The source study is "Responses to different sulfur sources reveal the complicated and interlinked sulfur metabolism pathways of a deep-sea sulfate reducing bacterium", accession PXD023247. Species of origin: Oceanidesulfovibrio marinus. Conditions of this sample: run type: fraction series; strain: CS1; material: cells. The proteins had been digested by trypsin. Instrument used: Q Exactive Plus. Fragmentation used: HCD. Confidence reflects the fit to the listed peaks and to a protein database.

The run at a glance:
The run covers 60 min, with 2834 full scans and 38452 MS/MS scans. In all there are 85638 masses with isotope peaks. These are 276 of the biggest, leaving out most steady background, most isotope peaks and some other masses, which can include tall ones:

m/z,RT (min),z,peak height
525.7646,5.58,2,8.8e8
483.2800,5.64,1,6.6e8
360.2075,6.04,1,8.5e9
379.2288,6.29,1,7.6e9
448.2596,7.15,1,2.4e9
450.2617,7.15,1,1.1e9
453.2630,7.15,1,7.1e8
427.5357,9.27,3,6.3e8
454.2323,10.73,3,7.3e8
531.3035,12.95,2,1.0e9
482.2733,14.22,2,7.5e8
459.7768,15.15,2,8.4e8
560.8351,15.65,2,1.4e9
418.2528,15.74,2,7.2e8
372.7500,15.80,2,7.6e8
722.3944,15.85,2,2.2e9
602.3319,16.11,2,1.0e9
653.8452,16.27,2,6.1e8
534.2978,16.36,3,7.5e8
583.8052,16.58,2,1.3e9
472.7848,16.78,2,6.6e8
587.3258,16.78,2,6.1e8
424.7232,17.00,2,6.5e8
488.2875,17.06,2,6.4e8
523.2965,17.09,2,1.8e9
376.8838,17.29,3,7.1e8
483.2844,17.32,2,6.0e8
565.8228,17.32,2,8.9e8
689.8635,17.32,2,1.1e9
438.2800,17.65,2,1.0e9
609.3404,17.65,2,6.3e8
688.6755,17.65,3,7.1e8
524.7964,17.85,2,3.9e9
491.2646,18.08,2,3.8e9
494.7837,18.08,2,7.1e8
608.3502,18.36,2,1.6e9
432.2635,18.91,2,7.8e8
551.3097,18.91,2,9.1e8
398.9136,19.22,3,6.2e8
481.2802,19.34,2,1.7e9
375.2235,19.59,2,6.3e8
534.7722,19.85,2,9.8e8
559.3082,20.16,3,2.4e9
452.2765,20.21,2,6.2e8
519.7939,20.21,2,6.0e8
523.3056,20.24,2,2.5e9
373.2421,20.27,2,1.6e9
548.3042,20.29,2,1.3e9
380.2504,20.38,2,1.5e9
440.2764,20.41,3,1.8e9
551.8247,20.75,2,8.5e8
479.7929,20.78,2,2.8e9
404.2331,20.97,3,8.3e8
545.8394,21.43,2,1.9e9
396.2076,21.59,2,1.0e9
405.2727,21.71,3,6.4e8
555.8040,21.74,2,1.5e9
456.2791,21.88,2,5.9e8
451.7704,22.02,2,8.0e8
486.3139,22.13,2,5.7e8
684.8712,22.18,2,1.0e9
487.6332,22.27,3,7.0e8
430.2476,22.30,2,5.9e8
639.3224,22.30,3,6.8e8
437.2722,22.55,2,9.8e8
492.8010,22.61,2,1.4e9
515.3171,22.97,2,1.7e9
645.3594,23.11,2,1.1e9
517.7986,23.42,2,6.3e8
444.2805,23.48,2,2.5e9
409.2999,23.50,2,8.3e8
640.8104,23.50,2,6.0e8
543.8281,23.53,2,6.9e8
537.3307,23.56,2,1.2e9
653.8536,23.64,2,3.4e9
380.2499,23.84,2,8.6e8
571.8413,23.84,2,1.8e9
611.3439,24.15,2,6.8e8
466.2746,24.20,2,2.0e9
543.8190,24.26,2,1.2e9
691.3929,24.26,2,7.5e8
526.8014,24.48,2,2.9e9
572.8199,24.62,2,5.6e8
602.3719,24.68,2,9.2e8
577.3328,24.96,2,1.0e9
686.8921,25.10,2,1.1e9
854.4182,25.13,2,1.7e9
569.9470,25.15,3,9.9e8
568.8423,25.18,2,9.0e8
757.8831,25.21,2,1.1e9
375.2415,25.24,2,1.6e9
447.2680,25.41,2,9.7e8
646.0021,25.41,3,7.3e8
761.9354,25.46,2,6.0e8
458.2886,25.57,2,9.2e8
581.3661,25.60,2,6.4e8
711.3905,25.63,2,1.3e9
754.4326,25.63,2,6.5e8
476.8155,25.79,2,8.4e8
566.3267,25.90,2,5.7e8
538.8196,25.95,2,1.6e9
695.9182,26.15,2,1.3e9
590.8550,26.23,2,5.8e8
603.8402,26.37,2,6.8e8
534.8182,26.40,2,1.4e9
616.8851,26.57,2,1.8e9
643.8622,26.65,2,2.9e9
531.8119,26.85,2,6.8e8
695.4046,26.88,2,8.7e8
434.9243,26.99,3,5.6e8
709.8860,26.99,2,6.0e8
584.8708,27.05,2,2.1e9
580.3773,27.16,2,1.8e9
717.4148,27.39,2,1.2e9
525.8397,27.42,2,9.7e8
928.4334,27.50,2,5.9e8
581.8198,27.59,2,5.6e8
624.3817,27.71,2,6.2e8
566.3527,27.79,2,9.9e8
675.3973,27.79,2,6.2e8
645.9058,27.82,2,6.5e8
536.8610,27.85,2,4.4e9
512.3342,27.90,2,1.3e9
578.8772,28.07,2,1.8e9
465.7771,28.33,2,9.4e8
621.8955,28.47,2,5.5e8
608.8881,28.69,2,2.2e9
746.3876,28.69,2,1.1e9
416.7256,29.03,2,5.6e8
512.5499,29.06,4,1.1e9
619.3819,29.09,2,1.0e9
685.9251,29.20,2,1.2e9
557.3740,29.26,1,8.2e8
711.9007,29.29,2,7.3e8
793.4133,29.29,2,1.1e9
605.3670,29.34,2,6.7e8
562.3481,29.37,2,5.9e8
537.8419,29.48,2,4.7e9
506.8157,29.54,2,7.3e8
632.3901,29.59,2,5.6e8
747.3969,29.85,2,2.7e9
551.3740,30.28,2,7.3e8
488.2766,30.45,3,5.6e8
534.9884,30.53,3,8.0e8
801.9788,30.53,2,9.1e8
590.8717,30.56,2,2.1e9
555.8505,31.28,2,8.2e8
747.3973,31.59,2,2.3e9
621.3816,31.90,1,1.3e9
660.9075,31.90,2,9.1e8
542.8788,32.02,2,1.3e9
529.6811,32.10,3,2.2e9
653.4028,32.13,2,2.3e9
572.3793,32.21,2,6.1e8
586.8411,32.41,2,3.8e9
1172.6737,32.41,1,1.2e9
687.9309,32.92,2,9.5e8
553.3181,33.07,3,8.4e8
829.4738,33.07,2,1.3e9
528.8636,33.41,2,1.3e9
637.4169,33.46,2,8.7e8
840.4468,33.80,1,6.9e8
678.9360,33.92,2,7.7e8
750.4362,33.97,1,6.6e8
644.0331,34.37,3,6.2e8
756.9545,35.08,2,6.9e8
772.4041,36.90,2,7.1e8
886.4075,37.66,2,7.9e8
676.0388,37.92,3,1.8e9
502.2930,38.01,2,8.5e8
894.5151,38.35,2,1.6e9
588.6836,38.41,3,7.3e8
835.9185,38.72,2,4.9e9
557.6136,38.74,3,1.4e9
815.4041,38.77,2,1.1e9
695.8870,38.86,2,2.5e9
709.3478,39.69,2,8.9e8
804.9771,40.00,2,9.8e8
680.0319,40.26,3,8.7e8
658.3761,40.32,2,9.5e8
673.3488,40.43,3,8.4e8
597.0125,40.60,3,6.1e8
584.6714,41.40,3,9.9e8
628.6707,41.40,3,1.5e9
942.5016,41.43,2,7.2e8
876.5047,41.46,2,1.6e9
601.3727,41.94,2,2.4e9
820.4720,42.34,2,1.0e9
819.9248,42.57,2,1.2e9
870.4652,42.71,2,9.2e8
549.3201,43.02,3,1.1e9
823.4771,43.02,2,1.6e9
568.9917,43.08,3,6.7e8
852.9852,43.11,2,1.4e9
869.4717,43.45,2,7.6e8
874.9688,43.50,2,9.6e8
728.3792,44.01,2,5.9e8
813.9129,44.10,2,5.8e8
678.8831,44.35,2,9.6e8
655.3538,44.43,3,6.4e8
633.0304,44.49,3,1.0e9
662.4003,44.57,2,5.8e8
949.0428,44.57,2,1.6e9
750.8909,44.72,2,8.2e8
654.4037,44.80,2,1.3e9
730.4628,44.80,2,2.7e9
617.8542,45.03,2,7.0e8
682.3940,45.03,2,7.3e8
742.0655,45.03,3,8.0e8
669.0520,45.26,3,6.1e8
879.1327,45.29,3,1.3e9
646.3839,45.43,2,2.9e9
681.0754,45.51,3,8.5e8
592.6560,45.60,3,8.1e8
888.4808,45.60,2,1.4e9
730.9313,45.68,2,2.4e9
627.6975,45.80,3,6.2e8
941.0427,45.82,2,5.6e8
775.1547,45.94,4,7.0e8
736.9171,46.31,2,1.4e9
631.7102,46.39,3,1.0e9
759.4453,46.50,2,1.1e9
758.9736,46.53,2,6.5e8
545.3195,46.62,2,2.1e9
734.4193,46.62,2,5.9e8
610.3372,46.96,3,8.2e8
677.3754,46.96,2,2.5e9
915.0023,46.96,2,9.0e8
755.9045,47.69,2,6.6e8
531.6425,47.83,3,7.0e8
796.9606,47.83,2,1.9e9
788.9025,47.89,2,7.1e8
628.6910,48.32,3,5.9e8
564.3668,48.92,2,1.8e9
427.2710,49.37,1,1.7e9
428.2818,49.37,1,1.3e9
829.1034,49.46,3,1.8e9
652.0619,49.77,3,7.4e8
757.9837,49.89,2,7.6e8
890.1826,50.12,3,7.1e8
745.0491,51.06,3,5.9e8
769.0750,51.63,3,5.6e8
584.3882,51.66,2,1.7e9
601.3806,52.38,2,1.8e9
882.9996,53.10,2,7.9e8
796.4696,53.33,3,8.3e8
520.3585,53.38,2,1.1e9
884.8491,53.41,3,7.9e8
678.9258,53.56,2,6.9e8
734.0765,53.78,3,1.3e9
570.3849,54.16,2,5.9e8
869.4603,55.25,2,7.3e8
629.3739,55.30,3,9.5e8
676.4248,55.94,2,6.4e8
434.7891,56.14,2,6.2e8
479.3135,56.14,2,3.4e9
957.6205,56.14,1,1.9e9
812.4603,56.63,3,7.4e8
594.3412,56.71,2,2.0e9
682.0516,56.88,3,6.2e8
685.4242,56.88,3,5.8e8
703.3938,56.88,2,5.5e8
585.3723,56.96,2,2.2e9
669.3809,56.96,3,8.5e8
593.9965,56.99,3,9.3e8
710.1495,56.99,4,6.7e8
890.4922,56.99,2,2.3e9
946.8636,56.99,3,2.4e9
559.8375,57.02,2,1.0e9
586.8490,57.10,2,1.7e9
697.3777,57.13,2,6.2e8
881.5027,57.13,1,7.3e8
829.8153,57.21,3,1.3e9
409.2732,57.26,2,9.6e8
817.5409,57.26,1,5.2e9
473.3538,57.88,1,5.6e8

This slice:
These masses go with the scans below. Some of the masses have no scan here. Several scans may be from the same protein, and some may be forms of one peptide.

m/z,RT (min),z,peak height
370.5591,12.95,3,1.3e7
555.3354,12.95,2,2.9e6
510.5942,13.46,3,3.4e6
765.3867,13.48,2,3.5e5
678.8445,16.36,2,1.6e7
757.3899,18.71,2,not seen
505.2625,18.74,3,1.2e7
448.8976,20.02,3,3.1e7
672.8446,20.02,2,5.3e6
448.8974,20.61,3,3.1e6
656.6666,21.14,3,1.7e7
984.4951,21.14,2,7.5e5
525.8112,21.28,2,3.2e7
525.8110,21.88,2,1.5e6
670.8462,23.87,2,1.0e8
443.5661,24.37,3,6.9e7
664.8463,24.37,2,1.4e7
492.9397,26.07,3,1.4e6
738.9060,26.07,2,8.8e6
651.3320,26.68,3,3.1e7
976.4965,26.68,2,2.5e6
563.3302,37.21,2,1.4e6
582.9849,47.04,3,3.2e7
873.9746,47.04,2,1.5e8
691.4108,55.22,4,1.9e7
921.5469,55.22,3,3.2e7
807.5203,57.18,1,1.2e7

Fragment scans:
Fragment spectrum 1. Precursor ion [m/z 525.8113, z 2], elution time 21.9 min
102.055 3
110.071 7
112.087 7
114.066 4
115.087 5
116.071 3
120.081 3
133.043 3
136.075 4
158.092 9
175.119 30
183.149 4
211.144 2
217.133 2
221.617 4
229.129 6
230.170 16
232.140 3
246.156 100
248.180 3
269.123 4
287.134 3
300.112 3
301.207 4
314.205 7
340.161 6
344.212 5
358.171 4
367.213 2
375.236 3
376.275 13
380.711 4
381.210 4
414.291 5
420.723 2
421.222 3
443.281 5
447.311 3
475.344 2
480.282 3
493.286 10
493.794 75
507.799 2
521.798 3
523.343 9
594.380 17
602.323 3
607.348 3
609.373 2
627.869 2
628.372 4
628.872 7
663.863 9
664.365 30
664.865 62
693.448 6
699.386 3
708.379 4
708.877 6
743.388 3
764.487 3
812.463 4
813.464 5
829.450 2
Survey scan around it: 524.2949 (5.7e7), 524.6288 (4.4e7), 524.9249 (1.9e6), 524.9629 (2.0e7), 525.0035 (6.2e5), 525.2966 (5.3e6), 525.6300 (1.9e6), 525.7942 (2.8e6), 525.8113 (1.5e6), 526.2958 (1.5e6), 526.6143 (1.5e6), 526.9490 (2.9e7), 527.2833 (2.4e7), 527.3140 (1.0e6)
Best match: AGGTAVAFK(+229.16)
Match confidence: 90%
Matched peaks: y3 at 594.380; intact tag at 230.170; y1 at 376.275; a3 at 158.092; y2 at 523.343; y4 at 693.448; b5-H2O at 340.161; b4-H2O at 269.123; b5 at 358.171; Imm-F at 120.081; b4 at 287.134; y5 at 764.487

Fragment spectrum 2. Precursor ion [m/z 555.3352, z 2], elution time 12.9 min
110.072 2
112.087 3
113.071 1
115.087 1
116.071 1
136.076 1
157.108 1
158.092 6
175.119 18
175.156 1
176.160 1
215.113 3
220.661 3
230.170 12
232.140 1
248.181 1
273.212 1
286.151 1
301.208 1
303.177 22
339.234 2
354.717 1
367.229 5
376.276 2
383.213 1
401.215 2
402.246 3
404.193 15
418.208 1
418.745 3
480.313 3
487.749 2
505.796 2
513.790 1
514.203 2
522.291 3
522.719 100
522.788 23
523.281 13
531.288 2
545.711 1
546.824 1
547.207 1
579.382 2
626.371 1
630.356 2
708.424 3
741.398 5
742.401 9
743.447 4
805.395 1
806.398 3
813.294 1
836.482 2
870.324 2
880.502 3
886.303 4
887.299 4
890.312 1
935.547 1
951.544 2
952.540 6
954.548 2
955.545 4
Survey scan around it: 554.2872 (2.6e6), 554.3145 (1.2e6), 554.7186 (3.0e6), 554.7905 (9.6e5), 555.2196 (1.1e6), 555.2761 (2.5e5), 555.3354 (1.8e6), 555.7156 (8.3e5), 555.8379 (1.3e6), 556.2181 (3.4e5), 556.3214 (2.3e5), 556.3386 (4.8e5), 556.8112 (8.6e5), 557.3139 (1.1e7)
Best match: (+229.16)-HLVEQVR
Match confidence: 99%
Matched peaks: y1 at 175.119; intact tag at 230.170; y1-NH3 at 158.092; b1 at 367.229; y6 at 743.447; b5^2+ at 418.745; Imm-R-NH3 at 112.087; b2 at 480.313; b4 at 708.424; y3 at 402.246; b5 at 836.482; b3 at 579.382; y5 at 630.356; Imm-H at 110.072; a1 at 339.234; y4 at 531.288; b4^2+ at 354.717; b6 at 935.547; prec-NH3^2+ at 546.824; y1-H2O at 157.108

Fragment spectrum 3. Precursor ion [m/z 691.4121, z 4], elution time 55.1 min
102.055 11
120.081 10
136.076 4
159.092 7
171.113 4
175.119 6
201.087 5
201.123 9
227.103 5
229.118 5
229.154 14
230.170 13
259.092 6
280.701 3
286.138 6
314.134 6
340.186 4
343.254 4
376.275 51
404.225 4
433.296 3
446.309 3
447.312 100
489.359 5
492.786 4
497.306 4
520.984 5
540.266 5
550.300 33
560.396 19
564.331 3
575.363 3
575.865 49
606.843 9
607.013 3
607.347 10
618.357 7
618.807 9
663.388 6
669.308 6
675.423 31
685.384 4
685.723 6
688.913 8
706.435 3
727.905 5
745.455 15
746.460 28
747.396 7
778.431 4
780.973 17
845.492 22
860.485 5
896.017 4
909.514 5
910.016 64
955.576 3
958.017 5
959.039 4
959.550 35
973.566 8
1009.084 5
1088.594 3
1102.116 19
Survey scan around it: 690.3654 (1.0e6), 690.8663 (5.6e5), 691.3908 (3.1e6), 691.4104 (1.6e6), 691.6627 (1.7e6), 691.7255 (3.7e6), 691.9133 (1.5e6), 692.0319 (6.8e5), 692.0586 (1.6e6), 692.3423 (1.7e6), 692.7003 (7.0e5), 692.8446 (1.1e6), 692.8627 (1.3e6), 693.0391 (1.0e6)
Best match: (+229.16)-LTYVSK(+229.16)PELAEEVVADIAK(+229.16)
Match confidence: 99%
Matched peaks: y2 at 447.312; b12^2+ at 910.016; y1 at 376.275; b6^2+ at 575.865; b13^2+ at 959.550; y4 at 675.423; y5 at 746.460; b11^2+ at 845.492; y3 at 560.396; b16^2+ at 1102.116; b10^2+ at 780.973; b9^2+ at 745.455; intact tag at 230.170; Imm-E at 102.055; internal EV-CO at 201.123; b8^2+ at 688.913; internal PELAEE at 669.308; internal VAD at 286.138; internal EE at 259.092; b14^2+ at 1009.084; internal EV at 229.118; internal AE at 201.087; internal PELAE at 540.266; internal PE at 227.103; b1 at 343.254; internal PEL at 340.186; Imm-Y at 136.076; internal VA at 171.113; b4 at 706.435; y3^2+ at 280.701

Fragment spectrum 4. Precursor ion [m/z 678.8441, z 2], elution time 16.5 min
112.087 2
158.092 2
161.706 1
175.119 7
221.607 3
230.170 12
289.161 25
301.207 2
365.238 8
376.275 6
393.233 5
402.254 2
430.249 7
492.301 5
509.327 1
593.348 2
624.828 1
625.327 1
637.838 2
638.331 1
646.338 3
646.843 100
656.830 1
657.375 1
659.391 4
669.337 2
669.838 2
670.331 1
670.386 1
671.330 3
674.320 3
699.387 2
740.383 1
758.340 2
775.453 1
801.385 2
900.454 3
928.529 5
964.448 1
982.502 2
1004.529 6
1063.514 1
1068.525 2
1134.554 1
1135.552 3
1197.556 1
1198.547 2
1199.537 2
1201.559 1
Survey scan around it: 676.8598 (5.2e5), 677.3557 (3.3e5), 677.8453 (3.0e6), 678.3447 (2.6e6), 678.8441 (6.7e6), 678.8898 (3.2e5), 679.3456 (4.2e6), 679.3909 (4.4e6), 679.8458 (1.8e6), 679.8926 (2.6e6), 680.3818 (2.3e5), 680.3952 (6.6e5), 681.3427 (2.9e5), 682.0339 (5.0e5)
Best match: (+229.16)-YVTM(+15.99)VNDGGR
Match confidence: 99%
Matched peaks: prec-CH4SO^2+ at 646.843; y3 at 289.161; intact tag at 230.170; a1 at 365.238; y1 at 175.119; b7-CH4SO at 1004.529; b1 at 393.233; b2 at 492.301; y9-CH4SO at 900.454; y8-CH4SO at 801.385; y1-NH3 at 158.092; prec-H2O^2+ at 669.838; b7 at 1068.525; b3 at 593.348; Imm-R-NH3 at 112.087; b5-CH4SO at 775.453; b4 at 740.383; y9 at 964.448; prec-NH3^2+ at 670.331
Apparently also in the isolation window: (+229.16)-AEPATPADK(+229.16), 2+, precursor 679.39. Ions: y1 at 376.275; b2 at 430.249; y4 at 659.391; b5 at 699.387; y7 at 928.529; b8 at 982.502

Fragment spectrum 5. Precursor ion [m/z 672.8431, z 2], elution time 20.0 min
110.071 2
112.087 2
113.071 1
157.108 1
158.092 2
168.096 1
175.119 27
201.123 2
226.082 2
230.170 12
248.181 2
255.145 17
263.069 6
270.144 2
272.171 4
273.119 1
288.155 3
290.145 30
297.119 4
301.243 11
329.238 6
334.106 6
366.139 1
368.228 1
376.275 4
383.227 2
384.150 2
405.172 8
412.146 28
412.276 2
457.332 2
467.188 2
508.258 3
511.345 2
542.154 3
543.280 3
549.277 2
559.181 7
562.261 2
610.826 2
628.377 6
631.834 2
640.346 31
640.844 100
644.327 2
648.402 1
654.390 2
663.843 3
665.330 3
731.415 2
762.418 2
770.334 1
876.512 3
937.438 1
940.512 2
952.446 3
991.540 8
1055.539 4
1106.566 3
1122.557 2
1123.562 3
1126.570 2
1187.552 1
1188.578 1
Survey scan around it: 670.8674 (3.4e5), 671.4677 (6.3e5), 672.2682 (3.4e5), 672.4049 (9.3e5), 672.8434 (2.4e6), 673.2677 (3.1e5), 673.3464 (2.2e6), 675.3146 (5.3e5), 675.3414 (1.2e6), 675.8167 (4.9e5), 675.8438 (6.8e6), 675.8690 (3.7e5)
Best match: (+229.16)-VM(+15.99)VHLDDDR
Match confidence: 99%
Matched peaks: prec-CH4SO^2+ at 640.844; y2 at 290.145; y1 at 175.119; intact tag at 230.170; a1 at 301.243; y3 at 405.172; b7-CH4SO at 991.540; b1 at 329.238; b7 at 1055.539; b6-CH4SO at 876.512; b8-CH4SO at 1106.566; prec-H2O^2+ at 663.843; y8-CH4SO at 952.446; Imm-R-NH3 at 112.087; y1-NH3 at 158.092; b2-CH4SO at 412.276; b3-CH4SO at 511.345; b6 at 940.512; Imm-H at 110.071; b4-CH4SO at 648.402; y2-NH3 at 273.119; y1-H2O at 157.108

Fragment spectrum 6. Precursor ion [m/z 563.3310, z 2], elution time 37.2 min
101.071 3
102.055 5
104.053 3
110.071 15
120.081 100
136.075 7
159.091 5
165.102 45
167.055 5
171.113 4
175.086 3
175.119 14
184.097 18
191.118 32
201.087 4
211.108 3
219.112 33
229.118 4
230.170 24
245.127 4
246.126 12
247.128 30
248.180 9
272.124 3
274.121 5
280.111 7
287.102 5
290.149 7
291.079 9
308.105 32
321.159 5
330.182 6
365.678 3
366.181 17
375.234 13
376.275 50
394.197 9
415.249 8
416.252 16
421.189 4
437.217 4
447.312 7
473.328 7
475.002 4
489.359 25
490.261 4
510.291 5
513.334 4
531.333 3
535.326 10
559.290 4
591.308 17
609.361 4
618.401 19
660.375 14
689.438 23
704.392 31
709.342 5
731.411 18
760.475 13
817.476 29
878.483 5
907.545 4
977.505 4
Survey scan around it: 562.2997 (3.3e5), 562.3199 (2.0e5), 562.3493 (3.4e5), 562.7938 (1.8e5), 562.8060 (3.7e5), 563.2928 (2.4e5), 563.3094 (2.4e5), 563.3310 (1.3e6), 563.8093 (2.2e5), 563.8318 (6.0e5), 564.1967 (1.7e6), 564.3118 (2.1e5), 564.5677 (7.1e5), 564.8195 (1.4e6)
Best match: AFFAAEIK(+229.16)
Match confidence: 99%
Matched peaks: Imm-F at 120.081; y1 at 376.275; b2 at 219.112; a2 at 191.118; y2 at 489.359; intact tag at 230.170; y4 at 689.438; y3 at 618.401; b3 at 366.181; y5 at 760.475; internal FAA at 290.149; Imm-E at 102.055; y6 at 907.545; b4 at 437.217; internal AAE at 272.124

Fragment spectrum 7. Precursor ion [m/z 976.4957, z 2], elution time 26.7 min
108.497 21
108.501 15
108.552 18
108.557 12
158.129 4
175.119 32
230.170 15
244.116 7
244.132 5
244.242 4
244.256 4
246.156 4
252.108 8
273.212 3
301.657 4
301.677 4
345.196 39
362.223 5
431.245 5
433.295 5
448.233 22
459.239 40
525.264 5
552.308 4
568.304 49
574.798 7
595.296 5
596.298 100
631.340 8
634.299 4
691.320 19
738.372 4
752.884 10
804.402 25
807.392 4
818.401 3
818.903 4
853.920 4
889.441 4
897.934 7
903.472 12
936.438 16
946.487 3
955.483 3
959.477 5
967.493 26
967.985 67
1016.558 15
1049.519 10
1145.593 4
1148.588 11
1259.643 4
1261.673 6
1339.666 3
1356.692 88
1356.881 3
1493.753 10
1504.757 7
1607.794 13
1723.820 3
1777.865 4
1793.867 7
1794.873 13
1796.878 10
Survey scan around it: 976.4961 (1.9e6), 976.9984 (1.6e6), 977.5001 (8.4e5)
Best match: (+229.16)-DNHPNEIVLGGEMAAR
Match confidence: 99%
Matched peaks: b3 at 596.298; y13 at 1356.692; prec-NH3^2+ at 967.985; a3 at 568.304; b2 at 459.239; b1 at 345.196; y1 at 175.119; prec-H2O^2+ at 967.493; y8 at 804.402; y4 at 448.233; y7 at 691.320; b6 at 936.438; y10 at 1016.558; intact tag at 230.170; y15 at 1607.794; y9 at 903.472; b8 at 1148.588; b12^2+ at 752.884; y14 at 1493.753; b7 at 1049.519; internal NH at 252.108; b9^2+ at 631.340; b12 at 1504.757; b8^2+ at 574.798; b9 at 1261.673; a2 at 431.245; b5 at 807.392; b15 at 1777.865; y14-H2O^2+ at 738.372; y11 at 1145.593; b15^2+ at 889.441; y6 at 634.299; y2 at 246.156; b14^2+ at 853.920; b13^2+ M+1 at 818.903; y12 at 1259.643; y13-NH3 at 1339.666; b13^2+ at 818.401

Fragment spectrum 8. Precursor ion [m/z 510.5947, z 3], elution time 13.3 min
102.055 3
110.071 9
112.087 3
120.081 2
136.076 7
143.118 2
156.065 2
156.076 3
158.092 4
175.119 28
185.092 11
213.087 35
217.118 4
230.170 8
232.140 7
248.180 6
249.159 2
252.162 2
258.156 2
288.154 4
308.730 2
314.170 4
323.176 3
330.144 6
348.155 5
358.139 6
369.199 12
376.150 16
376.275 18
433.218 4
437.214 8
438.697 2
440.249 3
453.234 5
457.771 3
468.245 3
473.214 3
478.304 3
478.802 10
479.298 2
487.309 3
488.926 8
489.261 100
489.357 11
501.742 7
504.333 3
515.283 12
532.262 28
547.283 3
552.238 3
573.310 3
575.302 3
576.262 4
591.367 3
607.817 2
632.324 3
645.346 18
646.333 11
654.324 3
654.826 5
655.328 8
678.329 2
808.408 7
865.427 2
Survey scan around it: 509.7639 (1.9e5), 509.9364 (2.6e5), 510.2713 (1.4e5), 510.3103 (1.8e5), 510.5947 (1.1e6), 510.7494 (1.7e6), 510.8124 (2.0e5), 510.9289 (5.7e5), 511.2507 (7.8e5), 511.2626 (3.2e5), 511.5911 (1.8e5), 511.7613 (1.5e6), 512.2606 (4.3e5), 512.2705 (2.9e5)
Best match: (+229.16)-M(+15.99)K(+229.16)EDDFDR
Match confidence: 90%
Matched peaks: prec-CH4SO^3+ at 489.261; y1 at 175.119; intact tag at 230.170; y3 at 437.214; y1-NH3 at 158.092; Imm-E at 102.055; Imm-R-NH3 at 112.087; y4 at 552.238; b5^2+ at 547.283; b7^2+ at 678.329; Imm-F at 120.081

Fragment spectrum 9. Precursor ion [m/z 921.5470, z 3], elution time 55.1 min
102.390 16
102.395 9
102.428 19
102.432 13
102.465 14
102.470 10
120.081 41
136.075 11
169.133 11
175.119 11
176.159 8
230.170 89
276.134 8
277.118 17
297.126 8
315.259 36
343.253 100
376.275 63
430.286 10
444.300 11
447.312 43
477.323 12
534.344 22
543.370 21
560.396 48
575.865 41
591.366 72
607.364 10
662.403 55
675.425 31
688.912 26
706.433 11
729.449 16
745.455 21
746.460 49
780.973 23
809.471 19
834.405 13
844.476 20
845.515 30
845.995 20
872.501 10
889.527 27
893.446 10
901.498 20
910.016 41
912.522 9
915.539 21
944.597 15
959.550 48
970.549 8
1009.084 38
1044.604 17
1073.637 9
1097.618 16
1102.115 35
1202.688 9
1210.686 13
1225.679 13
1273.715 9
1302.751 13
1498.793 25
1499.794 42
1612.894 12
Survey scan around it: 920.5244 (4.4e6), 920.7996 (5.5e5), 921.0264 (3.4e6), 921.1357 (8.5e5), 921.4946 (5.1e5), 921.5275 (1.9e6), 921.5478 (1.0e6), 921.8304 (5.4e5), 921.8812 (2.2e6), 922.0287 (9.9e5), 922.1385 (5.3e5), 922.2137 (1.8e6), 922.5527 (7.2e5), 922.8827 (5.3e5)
The same neutral mass as scan 3, at another charge and at about the same time. The peaks in common include scan 3's b13^2+, b14^2+, b16^2+, y1, y2, y3, y4 and y5.
Best match: (+229.16)-LTYVSK(+229.16)PELAEEVVADIAK(+229.16)
Match confidence: 99%
Matched peaks: b1 at 343.253; intact tag at 230.170; y1 at 376.275; y5 at 746.460; b13^2+ at 959.550; y3 at 560.396; y2 at 447.312; b12^2+ at 910.016; b6^2+ at 575.865; b14^2+ at 1009.084; a1 at 315.259; b16^2+ at 1102.115; y4 at 675.425; b8^2+ at 688.912; b10^2+ at 780.973; y3-NH3 at 543.370; b9^2+ at 745.455; prec-H2O^3+ at 915.539; b12-NH3^2+ at 901.498; b15^2+ at 1044.604; y7 at 944.597; y18^2+ at 1210.686; y13 at 1612.894; b4 at 706.433; Imm-Y at 136.075; b2 at 444.300; b3 at 607.364; y2-NH3 at 430.286; y10 at 1273.715; y9 at 1202.688; y8 at 1073.637

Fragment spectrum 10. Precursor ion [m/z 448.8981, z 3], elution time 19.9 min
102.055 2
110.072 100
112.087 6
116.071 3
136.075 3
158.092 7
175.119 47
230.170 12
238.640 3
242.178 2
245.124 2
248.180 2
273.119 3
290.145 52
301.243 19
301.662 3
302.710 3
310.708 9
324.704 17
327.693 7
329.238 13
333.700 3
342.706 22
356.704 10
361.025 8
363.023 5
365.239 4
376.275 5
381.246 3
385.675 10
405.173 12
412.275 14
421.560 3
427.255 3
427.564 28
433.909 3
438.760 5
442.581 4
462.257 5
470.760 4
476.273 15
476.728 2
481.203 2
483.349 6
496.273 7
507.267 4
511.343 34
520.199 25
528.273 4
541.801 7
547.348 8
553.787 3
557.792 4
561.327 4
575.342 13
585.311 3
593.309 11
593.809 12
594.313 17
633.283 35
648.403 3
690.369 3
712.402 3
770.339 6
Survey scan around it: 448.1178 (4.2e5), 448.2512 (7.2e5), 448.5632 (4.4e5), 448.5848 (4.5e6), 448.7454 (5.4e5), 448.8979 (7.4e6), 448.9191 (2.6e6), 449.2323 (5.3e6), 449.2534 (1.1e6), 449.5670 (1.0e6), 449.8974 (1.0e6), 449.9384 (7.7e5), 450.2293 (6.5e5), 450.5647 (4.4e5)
The same neutral mass as scan 5, at another charge and at about the same time. Recurring here: scan 5's b1, y1, y2 and y3.
Best match: (+229.16)-VM(+15.99)VHLDDDR
Match confidence: 99%
Matched peaks: Imm-H at 110.072; y2 at 290.145; y1 at 175.119; y5 at 633.283; b3-CH4SO at 511.343; prec-CH4SO^3+ at 427.564; y4 at 520.199; a1 at 301.243; b2 at 476.273; b2-CH4SO at 412.275; b1 at 329.238; b3 at 575.342; y3 at 405.173; intact tag at 230.170; y6^2+ at 385.675; b4^2+ at 356.704; a3 at 547.348; y1-NH3 at 158.092; Imm-R-NH3 at 112.087; y6 at 770.339; b7^2+ at 528.273; b6^2+ at 470.760; b4-CH4SO at 648.403; b4 at 712.402; y2-NH3 at 273.119; internal HLDD at 481.203

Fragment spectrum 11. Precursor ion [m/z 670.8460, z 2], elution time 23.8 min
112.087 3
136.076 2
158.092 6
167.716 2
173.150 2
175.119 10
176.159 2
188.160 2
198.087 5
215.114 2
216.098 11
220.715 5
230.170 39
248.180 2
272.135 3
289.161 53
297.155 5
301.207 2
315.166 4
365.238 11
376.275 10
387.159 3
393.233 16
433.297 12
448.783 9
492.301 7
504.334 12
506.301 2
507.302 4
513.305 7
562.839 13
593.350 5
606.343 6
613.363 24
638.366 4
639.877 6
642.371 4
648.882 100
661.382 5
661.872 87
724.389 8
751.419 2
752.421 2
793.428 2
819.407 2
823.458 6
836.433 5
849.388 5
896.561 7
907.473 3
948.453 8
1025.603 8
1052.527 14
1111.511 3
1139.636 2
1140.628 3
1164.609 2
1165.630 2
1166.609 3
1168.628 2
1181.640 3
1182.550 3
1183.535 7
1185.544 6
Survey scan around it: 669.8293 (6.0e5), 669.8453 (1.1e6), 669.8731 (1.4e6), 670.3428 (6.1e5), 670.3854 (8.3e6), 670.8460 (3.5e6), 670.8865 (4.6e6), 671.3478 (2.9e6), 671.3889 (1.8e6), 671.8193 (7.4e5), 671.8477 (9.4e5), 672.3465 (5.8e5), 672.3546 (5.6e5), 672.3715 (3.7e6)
Against scan 4, the neutral mass is about 16.00 Da lighter. The peaks in common include scan 4's b1, b2, b3, y1 and y3. Shifted by that mass: scan 4's b4 to 724.389, b7 to 1052.527, y9 to 948.453.
Best match: (+229.16)-YVTMVNDGGR
Match confidence: 99%
Matched peaks: y3 at 289.161; intact tag at 230.170; b1 at 393.233; b7 at 1052.527; a1 at 365.238; y1 at 175.119; y9 at 948.453; b4 at 724.389; b2 at 492.301; y1-NH3 at 158.092; b5 at 823.458; b3 at 593.350; y8 at 849.388; y3-NH3 at 272.135; Imm-R-NH3 at 112.087; y4-NH3 at 387.159; y2-NH3 at 215.114; Imm-Y at 136.076

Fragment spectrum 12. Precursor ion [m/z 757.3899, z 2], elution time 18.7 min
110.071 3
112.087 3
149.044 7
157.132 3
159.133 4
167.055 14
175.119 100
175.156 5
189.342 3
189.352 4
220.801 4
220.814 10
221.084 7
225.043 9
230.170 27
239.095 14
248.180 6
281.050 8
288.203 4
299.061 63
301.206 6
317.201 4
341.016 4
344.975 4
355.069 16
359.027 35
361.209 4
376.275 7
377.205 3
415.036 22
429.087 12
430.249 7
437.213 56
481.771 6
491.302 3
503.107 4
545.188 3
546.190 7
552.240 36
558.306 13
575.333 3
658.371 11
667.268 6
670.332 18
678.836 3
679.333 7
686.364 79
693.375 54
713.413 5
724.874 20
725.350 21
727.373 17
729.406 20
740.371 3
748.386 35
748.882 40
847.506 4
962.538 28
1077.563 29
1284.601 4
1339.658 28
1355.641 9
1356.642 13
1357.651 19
Against scan 8, this peptide measures about 16.00 Da lighter. The peaks in common include scan 8's y1, y3 and y4. Moved by the same mass, divided by the ion's charge: that scan's b7^2+ to 670.332.
Best match: (+229.16)-MK(+229.16)EDDFDR
Match confidence: 99%
Matched peaks: y1 at 175.119; y3 at 437.213; prec-NH3^2+ at 748.882; y4 at 552.240; prec-H2O^2+ at 748.386; b5 at 1077.563; b7 at 1339.658; b4 at 962.538; intact tag at 230.170; b7^2+ at 670.332; b4^2+ at 481.771; y5 at 667.268; b1 at 361.209; b3 at 847.506; Imm-R-NH3 at 112.087

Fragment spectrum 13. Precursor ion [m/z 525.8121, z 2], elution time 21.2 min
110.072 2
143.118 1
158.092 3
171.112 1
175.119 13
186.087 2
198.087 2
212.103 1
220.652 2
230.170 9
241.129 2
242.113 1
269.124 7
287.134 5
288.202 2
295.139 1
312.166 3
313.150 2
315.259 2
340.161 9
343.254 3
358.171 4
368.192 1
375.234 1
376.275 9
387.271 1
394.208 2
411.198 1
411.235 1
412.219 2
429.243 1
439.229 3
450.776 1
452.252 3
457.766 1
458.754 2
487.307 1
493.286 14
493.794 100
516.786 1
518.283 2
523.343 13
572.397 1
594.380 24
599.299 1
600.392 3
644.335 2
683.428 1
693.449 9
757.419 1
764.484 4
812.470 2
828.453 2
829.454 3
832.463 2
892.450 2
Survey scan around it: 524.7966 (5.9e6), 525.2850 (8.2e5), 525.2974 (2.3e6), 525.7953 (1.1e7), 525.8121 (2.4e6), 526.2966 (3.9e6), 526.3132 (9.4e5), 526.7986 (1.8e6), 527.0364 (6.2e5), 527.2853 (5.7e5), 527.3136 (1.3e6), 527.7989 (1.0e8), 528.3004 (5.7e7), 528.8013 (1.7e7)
The same precursor as scan 1. The peaks in common include that scan's b4, b5, y1, y2, y3, y4 and y5.
Best match: AGGTAVAFK(+229.16)
Match confidence: 99%
Matched peaks: y3 at 594.380; y2 at 523.343; intact tag at 230.170; y4 at 693.449; b5-H2O at 340.161; y1 at 376.275; b4-H2O at 269.124; b4 at 287.134; b5 at 358.171; y5 at 764.484; a3 at 158.092; b6-H2O at 439.229; b3 at 186.087

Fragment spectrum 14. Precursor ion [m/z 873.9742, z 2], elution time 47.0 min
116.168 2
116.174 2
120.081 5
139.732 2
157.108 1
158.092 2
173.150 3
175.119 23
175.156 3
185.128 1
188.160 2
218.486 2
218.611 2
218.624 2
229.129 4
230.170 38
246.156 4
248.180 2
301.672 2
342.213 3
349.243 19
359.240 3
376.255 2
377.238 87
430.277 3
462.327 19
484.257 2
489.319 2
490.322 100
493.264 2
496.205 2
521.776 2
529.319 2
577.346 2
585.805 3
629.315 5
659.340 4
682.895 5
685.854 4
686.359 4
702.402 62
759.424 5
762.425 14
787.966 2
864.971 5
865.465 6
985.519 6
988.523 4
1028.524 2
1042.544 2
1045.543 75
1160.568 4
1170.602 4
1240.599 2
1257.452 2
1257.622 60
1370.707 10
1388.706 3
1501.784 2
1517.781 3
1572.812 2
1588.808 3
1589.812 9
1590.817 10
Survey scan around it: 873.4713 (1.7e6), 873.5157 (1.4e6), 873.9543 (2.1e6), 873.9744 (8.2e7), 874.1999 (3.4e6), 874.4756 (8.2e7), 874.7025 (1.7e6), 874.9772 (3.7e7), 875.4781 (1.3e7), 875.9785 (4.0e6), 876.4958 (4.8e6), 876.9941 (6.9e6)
Best match: (+229.16)-FLPDGPEGQFALAR
Match confidence: 99%
Matched peaks: b2 at 490.322; b1 at 377.238; y10 at 1045.543; b4 at 702.402; y12 at 1257.622; intact tag at 230.170; y1 at 175.119; a2 at 462.327; a1 at 349.243; y7 at 762.425; y13 at 1370.707; prec-NH3^2+ at 865.465; b7 at 985.519; b5 at 759.424; prec-H2O^2+ at 864.971; y12^2+ at 629.315; Imm-F at 120.081; y9 at 988.523; y2 at 246.156; y11 at 1160.568; y2-NH3 at 229.129; b9 at 1170.602; y13^2+ M+1 at 686.359; y13^2+ at 685.854; y4 at 430.277; b11 at 1388.706; y3 at 359.240; y3-NH3 at 342.213; b13 at 1572.812; y5 at 577.346; y10-NH3 at 1028.524; b8 at 1042.544; y1-NH3 at 158.092; internal PDGPE at 496.205; y12-NH3 at 1240.599; b12 at 1501.784; y1-H2O at 157.108; internal AL at 185.128

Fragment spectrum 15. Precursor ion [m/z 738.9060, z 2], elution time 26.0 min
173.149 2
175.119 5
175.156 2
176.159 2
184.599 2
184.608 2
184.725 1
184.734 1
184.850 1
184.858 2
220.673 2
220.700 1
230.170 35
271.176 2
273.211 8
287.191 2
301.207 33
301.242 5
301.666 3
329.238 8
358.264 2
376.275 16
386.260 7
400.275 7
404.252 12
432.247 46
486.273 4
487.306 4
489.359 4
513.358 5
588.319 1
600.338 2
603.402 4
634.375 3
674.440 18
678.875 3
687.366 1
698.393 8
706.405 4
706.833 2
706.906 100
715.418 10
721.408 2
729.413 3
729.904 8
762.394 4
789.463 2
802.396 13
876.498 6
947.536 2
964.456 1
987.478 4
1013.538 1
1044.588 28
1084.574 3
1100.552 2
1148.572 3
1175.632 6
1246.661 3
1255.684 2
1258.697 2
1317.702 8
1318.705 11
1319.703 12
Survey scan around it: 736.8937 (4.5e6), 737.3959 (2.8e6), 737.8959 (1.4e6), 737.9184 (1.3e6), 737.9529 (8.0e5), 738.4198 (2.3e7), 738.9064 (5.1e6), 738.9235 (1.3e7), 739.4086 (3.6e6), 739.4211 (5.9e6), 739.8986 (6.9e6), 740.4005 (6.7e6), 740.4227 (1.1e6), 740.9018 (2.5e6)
Best match: (+229.16)-VALSDGQAAM(+15.99)IR
Match confidence: 90%
Matched peaks: prec-CH4SO^2+ at 706.906; intact tag at 230.170; b5 at 715.418; b1 at 329.238; prec-H2O^2+ at 729.904; y7-CH4SO at 698.393; b2 at 400.275; y1 at 175.119; a1 at 301.242; b3 at 513.358; y7 at 762.394; y11-CH4SO at 1084.574; y11 at 1148.572; y2-NH3 at 271.176; y9 at 964.456; y10-CH4SO at 1013.538

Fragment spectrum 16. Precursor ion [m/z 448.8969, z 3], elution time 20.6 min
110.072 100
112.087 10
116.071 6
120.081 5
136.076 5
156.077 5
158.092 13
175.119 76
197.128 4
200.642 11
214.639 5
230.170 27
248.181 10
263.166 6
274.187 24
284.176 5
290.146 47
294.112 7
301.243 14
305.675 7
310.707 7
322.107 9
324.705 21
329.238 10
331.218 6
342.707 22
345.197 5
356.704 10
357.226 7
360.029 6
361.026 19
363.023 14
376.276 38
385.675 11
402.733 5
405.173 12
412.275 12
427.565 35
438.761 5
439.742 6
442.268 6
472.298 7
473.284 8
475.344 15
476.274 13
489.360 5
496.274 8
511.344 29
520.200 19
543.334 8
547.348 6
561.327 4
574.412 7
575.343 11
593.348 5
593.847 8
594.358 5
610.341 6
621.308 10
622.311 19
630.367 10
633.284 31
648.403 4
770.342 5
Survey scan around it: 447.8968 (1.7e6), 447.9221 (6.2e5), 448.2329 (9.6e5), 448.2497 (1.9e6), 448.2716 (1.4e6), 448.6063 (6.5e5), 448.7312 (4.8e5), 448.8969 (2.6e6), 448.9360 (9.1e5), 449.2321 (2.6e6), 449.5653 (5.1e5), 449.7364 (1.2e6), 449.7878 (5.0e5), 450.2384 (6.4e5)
The same neutral mass as scan 5, in a different charge state. Recurring here: scan 5's b1, y1, y2 and y3.
Best match: (+229.16)-VM(+15.99)VHLDDDR
Match confidence: 99%
Matched peaks: Imm-H at 110.072; y1 at 175.119; y2 at 290.146; prec-CH4SO^3+ at 427.565; y5 at 633.284; b3-CH4SO at 511.344; intact tag at 230.170; y4 at 520.200; a1 at 301.243; y1-NH3 at 158.092; b2 at 476.274; b2-CH4SO at 412.275; y3 at 405.173; y6^2+ at 385.675; b3 at 575.343; b1 at 329.238; Imm-R-NH3 at 112.087; b4^2+ at 356.704; a3 at 547.348; y6 at 770.342; b4-CH4SO at 648.403

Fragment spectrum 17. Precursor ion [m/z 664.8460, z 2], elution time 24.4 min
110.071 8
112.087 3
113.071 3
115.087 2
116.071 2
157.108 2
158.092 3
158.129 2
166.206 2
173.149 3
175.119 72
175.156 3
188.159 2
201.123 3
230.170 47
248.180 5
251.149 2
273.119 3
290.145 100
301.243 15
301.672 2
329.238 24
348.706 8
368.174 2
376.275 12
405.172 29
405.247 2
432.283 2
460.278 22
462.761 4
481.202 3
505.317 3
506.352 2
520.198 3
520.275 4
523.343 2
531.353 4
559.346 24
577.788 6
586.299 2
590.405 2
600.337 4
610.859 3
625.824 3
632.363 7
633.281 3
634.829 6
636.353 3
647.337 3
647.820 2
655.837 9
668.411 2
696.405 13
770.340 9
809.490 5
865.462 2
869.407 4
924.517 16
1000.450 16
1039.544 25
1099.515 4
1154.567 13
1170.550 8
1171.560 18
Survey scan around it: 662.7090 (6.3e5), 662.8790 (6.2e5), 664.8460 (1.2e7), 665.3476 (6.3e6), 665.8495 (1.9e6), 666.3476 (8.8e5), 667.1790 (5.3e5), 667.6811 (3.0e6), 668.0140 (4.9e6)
Against scan 16, this peptide measures about 15.99 Da lighter. The peaks in common include that scan's b1, y1, y2, y3, y4, y5 and y6. Shifted by that mass, divided by the ion's charge: scan 16's b2 to 460.278, b3 to 559.346, b4^2+ to 348.706.
Best match: (+229.16)-VMVHLDDDR
Match confidence: 99%
Matched peaks: y2 at 290.145; y1 at 175.119; intact tag at 230.170; y3 at 405.172; b7 at 1039.544; b1 at 329.238; b3 at 559.346; b2 at 460.278; b6 at 924.517; y8 at 1000.450; a1 at 301.243; b4 at 696.405; b8 at 1154.567; prec-H2O^2+ at 655.837; y6 at 770.340; b4^2+ at 348.706; Imm-H at 110.071; b8^2+ at 577.788; b5 at 809.490; y7 at 869.407; a3 at 531.353; b7^2+ at 520.275; b6^2+ at 462.761; y1-NH3 at 158.092; Imm-R-NH3 at 112.087; y5 at 633.281; y2-NH3 at 273.119; internal HLDD at 481.202; y4 at 520.198; a2 at 432.283; internal HL at 251.149; a4 at 668.411; internal MVH at 368.174; y1-H2O at 157.108; b5^2+ at 405.247

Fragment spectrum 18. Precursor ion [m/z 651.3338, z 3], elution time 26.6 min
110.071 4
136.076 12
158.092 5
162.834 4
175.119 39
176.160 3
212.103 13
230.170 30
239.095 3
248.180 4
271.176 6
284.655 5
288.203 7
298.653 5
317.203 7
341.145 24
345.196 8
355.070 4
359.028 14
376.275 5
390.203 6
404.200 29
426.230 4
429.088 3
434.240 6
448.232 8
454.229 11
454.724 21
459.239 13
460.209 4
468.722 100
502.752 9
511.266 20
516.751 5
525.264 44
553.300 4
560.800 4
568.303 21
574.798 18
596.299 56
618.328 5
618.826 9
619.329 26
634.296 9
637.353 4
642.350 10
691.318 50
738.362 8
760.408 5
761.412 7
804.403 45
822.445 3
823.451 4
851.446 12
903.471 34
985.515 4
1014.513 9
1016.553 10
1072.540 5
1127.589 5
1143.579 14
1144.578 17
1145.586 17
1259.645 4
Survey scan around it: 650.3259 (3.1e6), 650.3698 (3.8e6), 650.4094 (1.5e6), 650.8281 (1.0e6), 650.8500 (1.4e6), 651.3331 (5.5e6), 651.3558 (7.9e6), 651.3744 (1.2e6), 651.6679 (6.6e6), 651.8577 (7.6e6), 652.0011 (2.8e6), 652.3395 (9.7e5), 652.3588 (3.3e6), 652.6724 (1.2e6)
Same neutral mass as scan 7, at another charge and at about the same time. The peaks in common include scan 7's y1, y4, y6, y7, y8, y9, y10 and y12.
Best match: (+229.16)-DNHPNEIVLGGEMAAR
Match confidence: 99%
Matched peaks: b6^2+ at 468.722; b3 at 596.299; y7 at 691.318; y8 at 804.403; b7^2+ at 525.264; y1 at 175.119; y9 at 903.471; intact tag at 230.170; b5^2+ at 404.200; internal PNE at 341.145; a3 at 568.303; b8^2+ at 574.798; internal PN at 212.103; b2 at 459.239; internal PNEI at 454.229; y10 at 1016.553; y6 at 634.296; y4 at 448.232; b1 at 345.196; a1 at 317.203; y1-NH3 at 158.092; y11-H2O at 1127.589; b3^2+ at 298.653; b7-NH3^2+ at 516.751; Imm-H at 110.071; internal PNEIV at 553.300; b6-NH3^2+ at 460.209; y12 at 1259.645

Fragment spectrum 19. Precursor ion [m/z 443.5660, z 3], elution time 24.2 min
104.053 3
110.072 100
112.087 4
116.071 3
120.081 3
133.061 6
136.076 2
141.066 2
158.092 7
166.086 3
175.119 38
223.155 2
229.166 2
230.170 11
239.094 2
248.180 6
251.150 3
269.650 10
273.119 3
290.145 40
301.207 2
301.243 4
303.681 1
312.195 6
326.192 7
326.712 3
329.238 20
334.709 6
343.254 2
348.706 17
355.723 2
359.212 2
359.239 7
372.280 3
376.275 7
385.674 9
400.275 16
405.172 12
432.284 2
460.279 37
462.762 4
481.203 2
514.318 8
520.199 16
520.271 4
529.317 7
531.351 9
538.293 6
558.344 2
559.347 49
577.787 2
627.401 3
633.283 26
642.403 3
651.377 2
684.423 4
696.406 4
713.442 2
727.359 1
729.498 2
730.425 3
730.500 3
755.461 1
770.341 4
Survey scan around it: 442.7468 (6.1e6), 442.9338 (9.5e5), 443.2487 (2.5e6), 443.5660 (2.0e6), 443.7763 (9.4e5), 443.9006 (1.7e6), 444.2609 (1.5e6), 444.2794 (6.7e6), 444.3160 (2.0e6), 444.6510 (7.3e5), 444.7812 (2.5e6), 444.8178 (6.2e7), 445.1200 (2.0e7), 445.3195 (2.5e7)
The same neutral mass as scan 17, in a different charge state and at about the same time. Shared peaks include that scan's b7^2+, b8^2+, y1, y2, y3, y4, y5 and y6.
Best match: (+229.16)-VMVHLDDDR
Match confidence: 99%
Matched peaks: Imm-H at 110.072; b3 at 559.347; y2 at 290.145; y1 at 175.119; b2 at 460.279; y5 at 633.283; b1 at 329.238; b4^2+ at 348.706; y4 at 520.199; y3 at 405.172; intact tag at 230.170; y6^2+ at 385.674; a3 at 531.351; y1-NH3 at 158.092; a1 at 301.243; y6 at 770.341; b4 at 696.406; b7^2+ at 520.271; b6^2+ at 462.762; Imm-R-NH3 at 112.087; y2-NH3 at 273.119; Imm-M at 104.053; internal HL at 251.150; a2 at 432.284; internal HL-CO at 223.155; internal HLDD at 481.203; b8^2+ at 577.787

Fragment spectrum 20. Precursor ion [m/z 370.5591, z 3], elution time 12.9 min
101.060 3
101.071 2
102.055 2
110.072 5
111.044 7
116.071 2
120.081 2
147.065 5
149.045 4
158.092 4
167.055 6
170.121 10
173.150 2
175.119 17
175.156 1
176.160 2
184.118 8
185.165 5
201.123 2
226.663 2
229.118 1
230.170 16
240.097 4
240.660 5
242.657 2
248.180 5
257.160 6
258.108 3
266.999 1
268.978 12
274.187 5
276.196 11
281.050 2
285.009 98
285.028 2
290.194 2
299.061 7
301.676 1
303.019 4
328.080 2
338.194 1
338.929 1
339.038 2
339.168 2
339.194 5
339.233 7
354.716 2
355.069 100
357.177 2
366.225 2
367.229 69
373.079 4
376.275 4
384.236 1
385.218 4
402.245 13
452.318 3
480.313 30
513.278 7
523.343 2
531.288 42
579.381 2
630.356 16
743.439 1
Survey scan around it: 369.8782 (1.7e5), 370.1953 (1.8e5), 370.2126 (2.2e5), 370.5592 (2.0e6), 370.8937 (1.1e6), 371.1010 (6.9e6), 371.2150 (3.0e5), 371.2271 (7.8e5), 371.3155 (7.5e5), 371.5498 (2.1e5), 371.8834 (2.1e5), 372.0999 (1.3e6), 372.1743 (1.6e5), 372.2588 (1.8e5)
Same neutral mass as scan 2, at another charge and at about the same time. The peaks in common include that scan's b2, b3, b4^2+, y1, y3, y4, y5 and y6.
Best match: (+229.16)-HLVEQVR
Match confidence: 99%
Matched peaks: b1 at 367.229; y4 at 531.288; b2 at 480.313; y1 at 175.119; intact tag at 230.170; y5 at 630.356; y3 at 402.245; b1^2+ at 184.118; a1 at 339.233; y4-H2O at 513.278; y2-NH3 at 257.160; b2^2+ at 240.660; y2 at 274.187; Imm-H at 110.072; y3-NH3 at 385.218; y1-NH3 at 158.092; internal EQ-H2O at 240.097; a2 at 452.318; internal EQ at 258.108; Imm-E at 102.055; b4^2+ at 354.716; b3^2+ at 290.194; internal VEQ at 357.177; internal VE-CO at 201.123; Imm-Q at 101.071; b3 at 579.381; internal VEQ-H2O at 339.168; internal VE at 229.118; y3-H2O at 384.236; y6 at 743.439

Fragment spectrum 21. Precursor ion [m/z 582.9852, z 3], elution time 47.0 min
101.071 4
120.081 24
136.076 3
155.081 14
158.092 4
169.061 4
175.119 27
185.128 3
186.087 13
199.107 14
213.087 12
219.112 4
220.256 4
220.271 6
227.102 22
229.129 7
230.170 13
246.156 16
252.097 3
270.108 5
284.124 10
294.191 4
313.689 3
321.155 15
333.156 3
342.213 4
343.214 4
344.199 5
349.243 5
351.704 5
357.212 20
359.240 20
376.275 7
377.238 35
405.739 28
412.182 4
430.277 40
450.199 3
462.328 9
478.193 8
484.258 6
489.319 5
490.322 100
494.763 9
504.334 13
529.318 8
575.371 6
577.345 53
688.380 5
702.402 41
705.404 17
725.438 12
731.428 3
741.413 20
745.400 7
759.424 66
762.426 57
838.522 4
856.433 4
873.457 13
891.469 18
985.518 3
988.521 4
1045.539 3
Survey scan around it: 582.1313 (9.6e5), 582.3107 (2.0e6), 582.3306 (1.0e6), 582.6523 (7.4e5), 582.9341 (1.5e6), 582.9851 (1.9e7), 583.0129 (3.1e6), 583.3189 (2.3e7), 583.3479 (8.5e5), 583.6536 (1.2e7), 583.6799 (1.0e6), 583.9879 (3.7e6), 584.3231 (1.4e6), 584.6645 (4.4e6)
Same neutral mass as scan 14, at another charge and at about the same time. The peaks in common include that scan's y1, y2, y3, y4, y5, y7, y9 and y10.
Best match: (+229.16)-FLPDGPEGQFALAR
Match confidence: 99%
Matched peaks: b2 at 490.322; b5 at 759.424; y7 at 762.426; y5 at 577.345; b4 at 702.402; y4 at 430.277; b1 at 377.238; y1 at 175.119; Imm-F at 120.081; internal PE at 227.102; b5-H2O at 741.413; y3 at 359.240; y8 at 891.469; y6 at 705.404; y2 at 246.156; internal PE-CO at 199.107; internal GP at 155.081; internal GQ at 186.087; y8-H2O at 873.457; intact tag at 230.170; internal PD at 213.087; internal GPE at 284.124; y9^2+ at 494.763; a2 at 462.328; y7-NH3 at 745.400; y2-NH3 at 229.129; internal PDG at 270.108; y6-NH3 at 688.380; a1 at 349.243; internal FA at 219.112; internal PEGQ at 412.182; y1-NH3 at 158.092; Imm-Q at 101.071; y9 at 988.521; y3-NH3 at 342.213; internal AL at 185.128; internal GQF at 333.156; b7 at 985.518; y10 at 1045.539; a5 at 731.428

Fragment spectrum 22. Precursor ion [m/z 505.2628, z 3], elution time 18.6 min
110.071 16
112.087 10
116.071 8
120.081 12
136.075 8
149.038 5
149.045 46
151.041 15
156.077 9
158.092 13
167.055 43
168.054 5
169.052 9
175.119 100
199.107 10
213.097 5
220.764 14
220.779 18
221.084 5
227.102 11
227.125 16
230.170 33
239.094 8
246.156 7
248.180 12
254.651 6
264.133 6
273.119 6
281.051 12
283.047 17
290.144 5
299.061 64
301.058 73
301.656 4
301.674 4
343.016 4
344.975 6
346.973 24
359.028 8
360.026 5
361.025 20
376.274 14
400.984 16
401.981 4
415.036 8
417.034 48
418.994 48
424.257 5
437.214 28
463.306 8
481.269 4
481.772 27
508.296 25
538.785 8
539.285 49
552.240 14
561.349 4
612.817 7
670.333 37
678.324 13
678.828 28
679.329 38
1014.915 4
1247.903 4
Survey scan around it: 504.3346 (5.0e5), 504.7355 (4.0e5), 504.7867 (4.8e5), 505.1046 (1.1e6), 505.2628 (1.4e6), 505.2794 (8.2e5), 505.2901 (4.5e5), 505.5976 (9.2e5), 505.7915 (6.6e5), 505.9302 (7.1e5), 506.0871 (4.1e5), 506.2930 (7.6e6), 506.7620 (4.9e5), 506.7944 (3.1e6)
The same neutral mass as scan 12, in a different charge state and at about the same time. The peaks in common include scan 12's b4^2+, b7^2+, y1, y3 and y4.
Best match: (+229.16)-MK(+229.16)EDDFDR
Match confidence: 99%
Matched peaks: y1 at 175.119; b5^2+ at 539.285; b7^2+ at 670.333; intact tag at 230.170; y3 at 437.214; b4^2+ at 481.772; y4 at 552.240; y1-NH3 at 158.092; Imm-F at 120.081; Imm-R-NH3 at 112.087; b6^2+ at 612.817; y2-NH3 at 273.119; b3^2+ at 424.257; y2 at 290.144

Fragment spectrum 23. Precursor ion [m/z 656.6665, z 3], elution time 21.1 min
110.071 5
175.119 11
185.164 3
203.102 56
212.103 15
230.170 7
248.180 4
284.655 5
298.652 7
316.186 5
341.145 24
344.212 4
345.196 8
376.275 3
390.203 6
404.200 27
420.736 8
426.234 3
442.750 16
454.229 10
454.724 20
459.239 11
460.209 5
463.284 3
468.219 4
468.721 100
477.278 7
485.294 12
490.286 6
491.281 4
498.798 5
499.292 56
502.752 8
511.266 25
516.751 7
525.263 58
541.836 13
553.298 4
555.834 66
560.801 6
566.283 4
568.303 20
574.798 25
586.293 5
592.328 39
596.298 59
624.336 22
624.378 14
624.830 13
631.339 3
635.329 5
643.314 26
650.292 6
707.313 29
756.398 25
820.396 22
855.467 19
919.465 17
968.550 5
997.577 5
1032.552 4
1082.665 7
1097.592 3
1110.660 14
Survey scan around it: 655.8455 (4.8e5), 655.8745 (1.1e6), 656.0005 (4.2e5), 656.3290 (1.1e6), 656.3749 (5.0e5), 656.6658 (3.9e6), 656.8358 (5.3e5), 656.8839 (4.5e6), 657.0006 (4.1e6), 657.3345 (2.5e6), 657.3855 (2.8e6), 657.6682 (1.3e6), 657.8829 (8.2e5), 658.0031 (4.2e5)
Against scan 18, the neutral mass is about 16.00 Da heavier. Recurring here: scan 18's b2, b3, b3^2+, b5^2+, b6^2+, b7^2+, b8^2+ and y1. Moved by the same mass: scan 18's y6 to 650.292, y7 to 707.313, y8 to 820.396, y9 to 919.465, y10 to 1032.552.
Best match: (+229.16)-DNHPNEIVLGGEM(+15.99)AAR
Match confidence: 99%
Matched peaks: b6^2+ at 468.721; b3 at 596.298; b7^2+ at 525.263; y7 at 707.313; b5^2+ at 404.200; y7-CH4SO at 643.314; y8-CH4SO at 756.398; b8^2+ at 574.798; internal PNE at 341.145; y8 at 820.396; a3 at 568.303; y9-CH4SO at 855.467; y9 at 919.465; internal PN at 212.103; b2 at 459.239; y1 at 175.119; internal PNEI at 454.229; b1 at 345.196; intact tag at 230.170; b7-NH3^2+ at 516.751; b3^2+ at 298.652; y6 at 650.292; b6-NH3^2+ at 460.209; y10-CH4SO at 968.550; prec-CH4SO^3+ at 635.329; y6-CH4SO at 586.293; Imm-H at 110.071; y10 at 1032.552; internal PNEIV at 553.298; b8-NH3^2+ at 566.283; b9^2+ at 631.339; y11-CH4SO at 1097.592

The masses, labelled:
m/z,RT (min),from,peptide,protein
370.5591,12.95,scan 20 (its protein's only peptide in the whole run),(+229.16)-HLVEQVR,histidine kinase (A0ABX6NHY2) (rests on one peptide)
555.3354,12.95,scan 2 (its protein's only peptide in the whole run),(+229.16)-HLVEQVR,histidine kinase (A0ABX6NHY2) (rests on one peptide)
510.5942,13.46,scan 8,(+229.16)-M(+15.99)K(+229.16)EDDFDR,fabG
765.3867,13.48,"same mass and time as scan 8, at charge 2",(+229.16)-M(+15.99)K(+229.16)EDDFDR,fabG
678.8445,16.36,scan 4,(+229.16)-YVTM(+15.99)VNDGGR,Ferrous iron transport protein A (A0ABX6NEL6)
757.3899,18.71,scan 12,(+229.16)-MK(+229.16)EDDFDR,fabG
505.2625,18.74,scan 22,(+229.16)-MK(+229.16)EDDFDR,fabG
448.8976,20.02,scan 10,(+229.16)-VM(+15.99)VHLDDDR,Ferrous iron transport protein A (A0ABX6NEL6)
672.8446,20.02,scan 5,(+229.16)-VM(+15.99)VHLDDDR,Ferrous iron transport protein A (A0ABX6NEL6)
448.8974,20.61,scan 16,(+229.16)-VM(+15.99)VHLDDDR,Ferrous iron transport protein A (A0ABX6NEL6)
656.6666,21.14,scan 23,(+229.16)-DNHPNEIVLGGEM(+15.99)AAR,Ferrous iron transport protein A (A0ABX6NEL6)
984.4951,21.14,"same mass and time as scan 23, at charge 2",(+229.16)-DNHPNEIVLGGEM(+15.99)AAR,Ferrous iron transport protein A (A0ABX6NEL6)
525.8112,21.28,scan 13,AGGTAVAFK(+229.16),fabG
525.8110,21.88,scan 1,AGGTAVAFK(+229.16),fabG
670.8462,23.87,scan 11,(+229.16)-YVTMVNDGGR,Ferrous iron transport protein A (A0ABX6NEL6)
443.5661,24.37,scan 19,(+229.16)-VMVHLDDDR,Ferrous iron transport protein A (A0ABX6NEL6)
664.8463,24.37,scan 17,(+229.16)-VMVHLDDDR,Ferrous iron transport protein A (A0ABX6NEL6)
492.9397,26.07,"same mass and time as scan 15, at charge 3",(+229.16)-VALSDGQAAM(+15.99)IR,Ferrous iron transport protein A (A0ABX6NEL6)
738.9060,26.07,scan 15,(+229.16)-VALSDGQAAM(+15.99)IR,Ferrous iron transport protein A (A0ABX6NEL6)
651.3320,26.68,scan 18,(+229.16)-DNHPNEIVLGGEMAAR,Ferrous iron transport protein A (A0ABX6NEL6)
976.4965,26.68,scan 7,(+229.16)-DNHPNEIVLGGEMAAR,Ferrous iron transport protein A (A0ABX6NEL6)
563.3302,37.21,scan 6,AFFAAEIK(+229.16),fabG
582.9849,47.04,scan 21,(+229.16)-FLPDGPEGQFALAR,Ferrous iron transport protein A (A0ABX6NEL6)
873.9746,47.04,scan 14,(+229.16)-FLPDGPEGQFALAR,Ferrous iron transport protein A (A0ABX6NEL6)
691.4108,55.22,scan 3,(+229.16)-LTYVSK(+229.16)PELAEEVVADIAK(+229.16),fabG
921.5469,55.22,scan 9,(+229.16)-LTYVSK(+229.16)PELAEEVVADIAK(+229.16),fabG
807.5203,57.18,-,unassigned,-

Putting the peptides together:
- Scans 1, 3, 6, 8, 9, 12, 13 and 22: 4 peptides of 3-oxoacyl-[acyl-carrier-protein] reductase (fabG, A0ABX6NDE0). These scans cover residues 34-61, 72-79 and 102-109 of its 247 residues.
- Scans 4, 5, 7, 10, 11, 14, 15, 16, 17, 18, 19, 21 and 23: 5 peptides of Ferrous iron transport protein A (E8L03_08720, A0ABX6NEL6). These scans cover residues 62-86, 136-145, 149-160 and 163-176 of its 251 residues.